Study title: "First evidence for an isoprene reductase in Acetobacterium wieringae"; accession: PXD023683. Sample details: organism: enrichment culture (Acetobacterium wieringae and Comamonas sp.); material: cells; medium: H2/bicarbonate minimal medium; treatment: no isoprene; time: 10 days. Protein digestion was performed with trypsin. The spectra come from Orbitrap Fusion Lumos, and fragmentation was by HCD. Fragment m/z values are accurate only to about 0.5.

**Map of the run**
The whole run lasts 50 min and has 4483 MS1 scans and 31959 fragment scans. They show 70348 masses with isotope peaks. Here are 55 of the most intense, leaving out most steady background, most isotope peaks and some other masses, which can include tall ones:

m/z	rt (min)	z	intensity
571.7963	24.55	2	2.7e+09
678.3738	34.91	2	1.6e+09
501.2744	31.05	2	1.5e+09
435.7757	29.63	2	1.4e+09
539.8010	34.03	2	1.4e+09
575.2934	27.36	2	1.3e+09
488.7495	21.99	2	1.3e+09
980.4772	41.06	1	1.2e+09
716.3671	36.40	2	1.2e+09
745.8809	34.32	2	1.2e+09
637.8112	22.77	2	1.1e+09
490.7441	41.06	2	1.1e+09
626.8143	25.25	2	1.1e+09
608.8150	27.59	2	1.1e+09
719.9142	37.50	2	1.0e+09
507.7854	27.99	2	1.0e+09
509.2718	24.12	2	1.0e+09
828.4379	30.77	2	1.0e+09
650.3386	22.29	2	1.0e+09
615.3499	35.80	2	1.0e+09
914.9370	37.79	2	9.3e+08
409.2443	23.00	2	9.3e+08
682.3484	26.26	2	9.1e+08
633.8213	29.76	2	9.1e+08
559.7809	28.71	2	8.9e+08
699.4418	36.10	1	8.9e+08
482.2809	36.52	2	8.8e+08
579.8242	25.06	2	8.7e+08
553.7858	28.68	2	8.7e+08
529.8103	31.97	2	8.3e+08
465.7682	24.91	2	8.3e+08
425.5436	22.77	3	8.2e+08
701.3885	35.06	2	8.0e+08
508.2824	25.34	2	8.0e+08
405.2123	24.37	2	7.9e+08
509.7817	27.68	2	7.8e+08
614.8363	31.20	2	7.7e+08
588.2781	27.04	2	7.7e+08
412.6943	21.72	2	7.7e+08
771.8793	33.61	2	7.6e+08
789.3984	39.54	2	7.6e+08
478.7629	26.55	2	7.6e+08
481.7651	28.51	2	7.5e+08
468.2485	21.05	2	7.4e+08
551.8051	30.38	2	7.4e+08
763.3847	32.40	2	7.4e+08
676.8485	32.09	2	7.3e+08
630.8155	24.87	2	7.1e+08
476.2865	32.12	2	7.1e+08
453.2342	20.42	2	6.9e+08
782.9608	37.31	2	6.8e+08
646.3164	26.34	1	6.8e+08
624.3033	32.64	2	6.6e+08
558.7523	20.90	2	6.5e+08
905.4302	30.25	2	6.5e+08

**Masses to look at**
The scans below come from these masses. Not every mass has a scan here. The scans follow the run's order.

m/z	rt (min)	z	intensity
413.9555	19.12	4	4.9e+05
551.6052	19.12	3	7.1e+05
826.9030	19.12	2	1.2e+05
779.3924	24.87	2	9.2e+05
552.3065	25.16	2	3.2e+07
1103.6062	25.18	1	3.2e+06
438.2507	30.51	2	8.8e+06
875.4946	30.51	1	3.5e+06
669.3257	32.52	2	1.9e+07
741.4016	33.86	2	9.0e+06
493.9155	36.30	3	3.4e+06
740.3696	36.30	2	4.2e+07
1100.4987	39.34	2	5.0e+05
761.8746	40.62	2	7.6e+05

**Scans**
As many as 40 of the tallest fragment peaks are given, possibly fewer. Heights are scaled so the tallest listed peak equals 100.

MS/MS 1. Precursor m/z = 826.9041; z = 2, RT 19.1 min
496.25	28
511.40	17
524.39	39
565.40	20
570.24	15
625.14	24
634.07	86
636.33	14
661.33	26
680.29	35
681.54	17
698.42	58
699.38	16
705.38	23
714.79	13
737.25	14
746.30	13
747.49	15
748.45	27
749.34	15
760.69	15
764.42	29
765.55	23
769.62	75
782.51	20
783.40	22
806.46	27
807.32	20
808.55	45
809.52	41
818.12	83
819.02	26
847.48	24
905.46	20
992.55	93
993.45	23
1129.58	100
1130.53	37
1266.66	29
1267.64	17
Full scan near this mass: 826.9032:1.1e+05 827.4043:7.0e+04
Hits:
- DGTIHHSVTGHHGAAR | firm
Fragment matches: {"a5": 496.25, "y5": 511.40, "b5": 524.39, "y11²⁺": 565.40, "y12²⁺": 634.07, "b6": 661.33, "y13-H2O²⁺": 681.54, "y7": 705.38, "b7": 748.45, "b7 13C": 749.34, "y15²⁺": 769.62, "y8": 806.46, "precursor-H2O²⁺": 818.12, "b8": 847.48, "y9": 905.46, "y10": 992.55, "y10 13C": 993.45, "y11": 1129.58, "y11 13C": 1130.53, "y12": 1266.66, "y12 13C": 1267.64}

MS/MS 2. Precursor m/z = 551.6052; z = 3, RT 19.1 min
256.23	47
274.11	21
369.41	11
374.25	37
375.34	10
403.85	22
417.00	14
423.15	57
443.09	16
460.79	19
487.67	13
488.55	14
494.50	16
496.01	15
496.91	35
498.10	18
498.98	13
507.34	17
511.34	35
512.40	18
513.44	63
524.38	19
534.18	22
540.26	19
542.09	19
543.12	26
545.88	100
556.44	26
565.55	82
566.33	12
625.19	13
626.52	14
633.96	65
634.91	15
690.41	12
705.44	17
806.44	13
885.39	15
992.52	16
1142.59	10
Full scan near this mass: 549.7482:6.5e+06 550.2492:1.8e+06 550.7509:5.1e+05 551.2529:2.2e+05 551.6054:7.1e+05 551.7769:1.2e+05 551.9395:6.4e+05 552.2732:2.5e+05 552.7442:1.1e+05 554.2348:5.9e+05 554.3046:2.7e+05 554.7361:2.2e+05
The same neutral mass as scan 1, at another charge and at about the same time. The peaks in common include scan 1's b5, y5, y7, y8, y10, y11²⁺ and y12²⁺.
Hits:
- DGTIHHSVTGHHGAAR | firm
Fragment matches: {"y5²⁺ or b3-H2O": 256.23, "b3": 274.11, "y4": 374.25, "y4 13C": 375.34, "y8²⁺": 403.85, "y12³⁺": 423.15, "y13³⁺": 460.79, "b10-H2O²⁺ or y14³⁺": 494.50, "y10²⁺": 496.91, "y5": 511.34, "y15³⁺": 513.44, "b5": 524.38, "precursor-H2O³⁺": 545.88, "y11-H2O²⁺": 556.44, "y11²⁺": 565.55, "y12²⁺": 633.96, "y13²⁺": 690.41, "y7": 705.44, "y8": 806.44, "y10": 992.52, "b11": 1142.59}

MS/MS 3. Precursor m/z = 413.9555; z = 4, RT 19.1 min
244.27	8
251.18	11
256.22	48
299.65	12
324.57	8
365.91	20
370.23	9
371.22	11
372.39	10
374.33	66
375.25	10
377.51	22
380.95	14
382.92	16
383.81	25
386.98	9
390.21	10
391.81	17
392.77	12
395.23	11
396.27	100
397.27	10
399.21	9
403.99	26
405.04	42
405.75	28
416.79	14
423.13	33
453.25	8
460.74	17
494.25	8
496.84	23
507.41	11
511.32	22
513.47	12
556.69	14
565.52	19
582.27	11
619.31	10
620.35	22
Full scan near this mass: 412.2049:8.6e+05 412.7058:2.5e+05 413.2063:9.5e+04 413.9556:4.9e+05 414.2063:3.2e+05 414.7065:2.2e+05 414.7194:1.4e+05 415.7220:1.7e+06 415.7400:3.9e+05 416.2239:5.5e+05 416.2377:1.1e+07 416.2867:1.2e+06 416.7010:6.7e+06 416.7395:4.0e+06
The same neutral mass as scan 2, at another charge and at about the same time. Recurring here: scan 2's y4, y5, y8²⁺, y10²⁺, y11²⁺ and y12³⁺.
Hits:
- DGTIHHSVTGHHGAAR | firm
Fragment matches: {"y5²⁺ or b3-H2O": 256.22, "y6²⁺": 324.57, "y4": 374.33, "y4 13C": 375.25, "y8²⁺": 403.99, "y12³⁺": 423.13, "y9²⁺": 453.25, "y10²⁺": 496.84, "y5": 511.32, "y11²⁺": 565.52}

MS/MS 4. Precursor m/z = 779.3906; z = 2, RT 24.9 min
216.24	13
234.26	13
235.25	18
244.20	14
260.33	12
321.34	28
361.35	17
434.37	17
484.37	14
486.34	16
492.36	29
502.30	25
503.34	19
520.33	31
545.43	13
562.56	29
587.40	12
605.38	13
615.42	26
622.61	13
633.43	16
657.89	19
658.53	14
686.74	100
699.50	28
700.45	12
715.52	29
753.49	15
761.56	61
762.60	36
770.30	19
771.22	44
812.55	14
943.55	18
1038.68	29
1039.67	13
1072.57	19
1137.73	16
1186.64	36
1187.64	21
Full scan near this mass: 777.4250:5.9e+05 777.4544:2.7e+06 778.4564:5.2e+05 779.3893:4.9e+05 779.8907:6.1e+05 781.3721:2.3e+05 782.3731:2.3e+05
Hits:
- NEKNEMLHQISSK | firm
Fragment matches: {"a2 or y2-H2O": 216.24, "y2": 234.26, "b2": 244.20, "y3": 321.34, "y4": 434.37, "b4": 486.34, "y5-NH3": 545.43, "y5": 562.56, "a5": 587.40, "b5": 615.42, "y11²⁺": 657.89, "y6": 699.50, "y6 13C": 700.45, "precursor-H2O²⁺": 770.30, "y7": 812.55, "y8": 943.55, "y9": 1072.57, "y10": 1186.64, "y10 13C": 1187.64}

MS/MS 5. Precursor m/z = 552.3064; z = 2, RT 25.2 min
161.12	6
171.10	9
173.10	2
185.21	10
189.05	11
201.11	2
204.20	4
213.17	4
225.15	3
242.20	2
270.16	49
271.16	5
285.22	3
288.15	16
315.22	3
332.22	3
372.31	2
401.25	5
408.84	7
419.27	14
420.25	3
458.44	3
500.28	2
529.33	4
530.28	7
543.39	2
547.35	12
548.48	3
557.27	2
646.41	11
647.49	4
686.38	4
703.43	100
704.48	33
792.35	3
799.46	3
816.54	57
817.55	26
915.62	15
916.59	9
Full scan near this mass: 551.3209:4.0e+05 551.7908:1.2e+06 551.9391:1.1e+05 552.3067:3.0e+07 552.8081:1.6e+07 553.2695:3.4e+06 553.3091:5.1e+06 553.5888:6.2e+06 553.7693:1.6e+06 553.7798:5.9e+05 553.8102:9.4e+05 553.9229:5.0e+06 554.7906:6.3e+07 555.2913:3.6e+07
Hits:
- STVIGVQSQGK | firm
Fragment matches: {"a2": 161.12, "b2-H2O": 171.10, "b2": 189.05, "y2": 204.20, "b3-H2O": 270.16, "b3": 288.15, "y3-NH3": 315.22, "y3": 332.22, "y8²⁺": 408.84, "y4": 419.27, "y4 13C": 420.25, "y5-H2O": 529.33, "y5-NH3": 530.28, "precursor-H2O²⁺": 543.39, "y5": 547.35, "y5 13C": 548.48, "b6": 557.27, "y6": 646.41, "y6 13C": 647.49, "y7-NH3": 686.38, "y7": 703.43, "y7 13C": 704.48, "y8-NH3": 799.46, "y8": 816.54, "y8 13C": 817.55, "y9": 915.62, "y9 13C": 916.59}

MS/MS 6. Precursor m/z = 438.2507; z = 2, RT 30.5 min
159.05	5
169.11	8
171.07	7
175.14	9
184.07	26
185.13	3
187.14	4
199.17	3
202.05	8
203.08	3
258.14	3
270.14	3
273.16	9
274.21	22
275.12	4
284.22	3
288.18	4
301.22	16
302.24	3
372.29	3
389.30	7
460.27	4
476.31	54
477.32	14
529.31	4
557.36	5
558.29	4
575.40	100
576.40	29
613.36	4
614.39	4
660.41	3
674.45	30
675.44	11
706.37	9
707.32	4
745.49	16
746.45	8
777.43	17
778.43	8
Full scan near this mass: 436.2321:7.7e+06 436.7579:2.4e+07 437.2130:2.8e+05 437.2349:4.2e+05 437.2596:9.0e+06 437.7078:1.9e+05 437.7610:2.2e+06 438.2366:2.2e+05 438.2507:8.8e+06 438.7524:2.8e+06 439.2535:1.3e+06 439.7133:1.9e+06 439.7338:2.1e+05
Hits:
- NSVVSTIR | firm
Fragment matches: {"y1": 175.14, "b2-H2O": 184.07, "b2": 202.05, "y2-H2O": 270.14, "a3": 273.16, "b3-NH3": 284.22, "y2": 288.18, "b3": 301.22, "y3": 389.30, "y4": 476.31, "y4 13C": 477.32, "y5-H2O": 557.36, "y5": 575.40, "y5 13C": 576.40, "y6": 674.45, "y6 13C": 675.44}

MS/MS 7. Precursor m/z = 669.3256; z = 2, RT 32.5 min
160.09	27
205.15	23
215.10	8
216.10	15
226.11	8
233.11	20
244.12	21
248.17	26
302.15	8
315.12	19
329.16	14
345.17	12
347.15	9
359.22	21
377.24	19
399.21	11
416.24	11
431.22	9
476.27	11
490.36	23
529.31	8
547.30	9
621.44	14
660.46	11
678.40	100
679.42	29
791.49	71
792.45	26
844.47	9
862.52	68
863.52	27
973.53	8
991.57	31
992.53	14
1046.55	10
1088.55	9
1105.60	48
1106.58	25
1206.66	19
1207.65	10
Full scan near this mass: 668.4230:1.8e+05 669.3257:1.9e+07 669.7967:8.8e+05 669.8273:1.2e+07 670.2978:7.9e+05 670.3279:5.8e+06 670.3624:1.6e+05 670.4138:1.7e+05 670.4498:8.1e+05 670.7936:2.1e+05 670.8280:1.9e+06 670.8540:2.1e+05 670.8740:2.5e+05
Hits:
- MTNEALGMIETK | firm
Fragment matches: {"a2": 205.15, "b2-H2O": 215.10, "b2-NH3": 216.10, "b2": 233.11, "y2": 248.17, "b3-H2O": 329.16, "b3": 347.15, "y3-H2O": 359.22, "y3": 377.24, "b4": 476.27, "y4": 490.36, "b5-H2O": 529.31, "b5": 547.30, "y5": 621.44, "y6": 678.40, "y6 13C": 679.42, "y7": 791.49, "y7 13C": 792.45, "y8-H2O": 844.47, "y8": 862.52, "y8 13C": 863.52, "y9-H2O": 973.53, "y9": 991.57, "y9 13C": 992.53, "y10-NH3": 1088.55, "y10": 1105.60, "y10 13C": 1106.58, "y11": 1206.66, "y11 13C": 1207.65}

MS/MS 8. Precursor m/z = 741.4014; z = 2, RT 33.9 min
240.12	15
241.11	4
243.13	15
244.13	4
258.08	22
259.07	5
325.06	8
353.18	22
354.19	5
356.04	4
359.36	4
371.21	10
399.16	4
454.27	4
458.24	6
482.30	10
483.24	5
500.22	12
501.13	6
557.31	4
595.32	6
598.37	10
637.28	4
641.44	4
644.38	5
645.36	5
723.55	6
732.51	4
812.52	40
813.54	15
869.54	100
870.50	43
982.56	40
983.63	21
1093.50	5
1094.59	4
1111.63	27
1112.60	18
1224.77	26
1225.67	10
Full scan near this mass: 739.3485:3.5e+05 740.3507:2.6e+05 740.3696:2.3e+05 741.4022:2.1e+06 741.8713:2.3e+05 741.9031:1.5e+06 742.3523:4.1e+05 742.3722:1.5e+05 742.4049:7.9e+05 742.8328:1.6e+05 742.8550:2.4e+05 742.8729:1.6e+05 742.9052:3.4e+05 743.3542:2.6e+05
Hits:
- EQLEIGPAGEVIAR | firm
Fragment matches: {"b2-H2O": 240.12, "b2": 258.08, "b3-H2O": 353.18, "y3": 359.36, "b3": 371.21, "y4": 458.24, "b4-H2O": 482.30, "b4": 500.22, "b5-H2O": 595.32, "y6": 644.38, "precursor-H2O²⁺": 732.51, "y8": 812.52, "y8 13C": 813.54, "y9": 869.54, "y9 13C": 870.50, "y10": 982.56, "y10 13C": 983.63, "y11-H2O": 1093.50, "y11": 1111.63, "y11 13C": 1112.60, "y12": 1224.77, "y12 13C": 1225.67}

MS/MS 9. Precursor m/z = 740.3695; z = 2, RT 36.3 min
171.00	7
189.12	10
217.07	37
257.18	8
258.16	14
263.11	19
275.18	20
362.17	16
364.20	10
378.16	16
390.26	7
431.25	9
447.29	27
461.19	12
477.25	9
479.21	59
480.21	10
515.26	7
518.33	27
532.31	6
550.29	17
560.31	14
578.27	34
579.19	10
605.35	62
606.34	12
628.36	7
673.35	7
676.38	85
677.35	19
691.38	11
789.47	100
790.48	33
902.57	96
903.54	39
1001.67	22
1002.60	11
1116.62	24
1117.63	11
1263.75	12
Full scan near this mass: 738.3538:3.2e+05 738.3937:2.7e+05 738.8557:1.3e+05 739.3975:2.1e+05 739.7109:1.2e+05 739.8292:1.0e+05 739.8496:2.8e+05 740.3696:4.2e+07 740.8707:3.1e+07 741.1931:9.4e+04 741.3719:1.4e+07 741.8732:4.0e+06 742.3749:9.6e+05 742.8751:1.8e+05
Hits:
- TDFDVILASAGDQK | firm
Fragment matches: {"a2": 189.12, "b2": 217.07, "y2-H2O": 257.18, "y2-NH3": 258.16, "y2": 275.18, "b3": 364.20, "y3": 390.26, "y4": 447.29, "b4-H2O": 461.19, "b4": 479.21, "b4 13C": 480.21, "y5": 518.33, "a5": 550.29, "b5-H2O": 560.31, "b5": 578.27, "b5 13C": 579.19, "y6": 605.35, "y6 13C": 606.34, "b6-H2O": 673.35, "y7": 676.38, "y7 13C": 677.35, "b6": 691.38, "y8": 789.47, "y8 13C": 790.48, "y9": 902.57, "y9 13C": 903.54, "y10": 1001.67, "y10 13C": 1002.60, "y11": 1116.62, "y11 13C": 1117.63, "y12": 1263.75}

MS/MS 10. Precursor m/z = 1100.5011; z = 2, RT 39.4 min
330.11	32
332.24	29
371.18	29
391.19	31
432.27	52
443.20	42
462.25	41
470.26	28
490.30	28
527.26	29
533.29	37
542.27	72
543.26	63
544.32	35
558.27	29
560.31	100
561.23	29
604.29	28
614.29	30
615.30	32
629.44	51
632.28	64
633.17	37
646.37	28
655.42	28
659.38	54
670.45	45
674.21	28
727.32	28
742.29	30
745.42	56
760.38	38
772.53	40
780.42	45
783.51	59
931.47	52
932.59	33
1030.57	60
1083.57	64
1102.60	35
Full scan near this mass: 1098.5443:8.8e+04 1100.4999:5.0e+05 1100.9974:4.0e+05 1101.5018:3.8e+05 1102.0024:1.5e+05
Hits:
- AVGFDAALGEVSTGQSDGM(ox)IAGM | fair
Fragment matches: {"y4": 391.19, "a5": 462.25, "b5": 490.30, "a7": 604.29, "b7-H2O": 614.29, "b7": 632.28, "b8-H2O": 727.32, "b8": 745.42, "b10": 931.47, "b10 13C": 932.59, "b11": 1030.57, "y11": 1083.57}

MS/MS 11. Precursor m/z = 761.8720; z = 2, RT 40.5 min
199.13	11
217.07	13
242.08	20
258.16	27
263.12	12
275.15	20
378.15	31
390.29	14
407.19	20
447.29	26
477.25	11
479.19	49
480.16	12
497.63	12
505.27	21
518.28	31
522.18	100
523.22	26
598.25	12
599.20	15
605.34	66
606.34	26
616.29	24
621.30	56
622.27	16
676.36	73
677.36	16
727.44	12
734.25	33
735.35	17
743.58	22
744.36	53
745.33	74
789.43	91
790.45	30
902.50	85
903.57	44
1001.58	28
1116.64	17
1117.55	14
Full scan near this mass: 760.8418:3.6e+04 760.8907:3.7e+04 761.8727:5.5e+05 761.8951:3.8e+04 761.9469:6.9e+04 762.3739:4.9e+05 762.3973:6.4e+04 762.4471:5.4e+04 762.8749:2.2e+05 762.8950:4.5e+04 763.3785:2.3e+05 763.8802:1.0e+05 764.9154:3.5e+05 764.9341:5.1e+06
Against scan 9, the neutral mass is about 43.00 Da heavier. The peaks in common include that scan's y4, y5, y6, y7, y8, y9, y10 and y11. Moved by the same mass: that scan's b3 to 407.19, b4 to 522.18, b5 to 621.30, b6 to 734.25.
Hits:
- (carb)-TDFDVILASAGDQK | fair
Fragment matches: {"b2-H2O": 242.08, "y2-NH3": 258.16, "y2": 275.15, "y3": 390.29, "b3": 407.19, "y4": 447.29, "y5": 518.28, "b4": 522.18, "b4 13C": 523.22, "y6": 605.34, "y6 13C": 606.34, "b5": 621.30, "b5 13C": 622.27, "y7": 676.36, "y7 13C": 677.36, "b6": 734.25, "b6 13C": 735.35, "y8": 789.43, "y8 13C": 790.45, "y9": 902.50, "y9 13C": 903.57, "y10": 1001.58, "y11": 1116.64, "y11 13C": 1117.55}

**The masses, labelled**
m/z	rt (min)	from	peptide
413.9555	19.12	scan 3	DGTIHHSVTGHHGAAR
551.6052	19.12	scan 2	DGTIHHSVTGHHGAAR
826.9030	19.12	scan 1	DGTIHHSVTGHHGAAR
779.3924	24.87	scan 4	NEKNEMLHQISSK
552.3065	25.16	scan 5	STVIGVQSQGK
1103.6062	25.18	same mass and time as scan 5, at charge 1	STVIGVQSQGK
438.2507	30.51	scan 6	NSVVSTIR
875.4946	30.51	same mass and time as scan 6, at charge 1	NSVVSTIR
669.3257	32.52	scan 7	MTNEALGMIETK
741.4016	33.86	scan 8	EQLEIGPAGEVIAR
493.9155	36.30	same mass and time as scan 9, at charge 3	TDFDVILASAGDQK
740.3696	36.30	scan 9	TDFDVILASAGDQK
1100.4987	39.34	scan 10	AVGFDAALGEVSTGQSDGM(ox)IAGM (uncertain)
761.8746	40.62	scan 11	(carb)-TDFDVILASAGDQK (uncertain)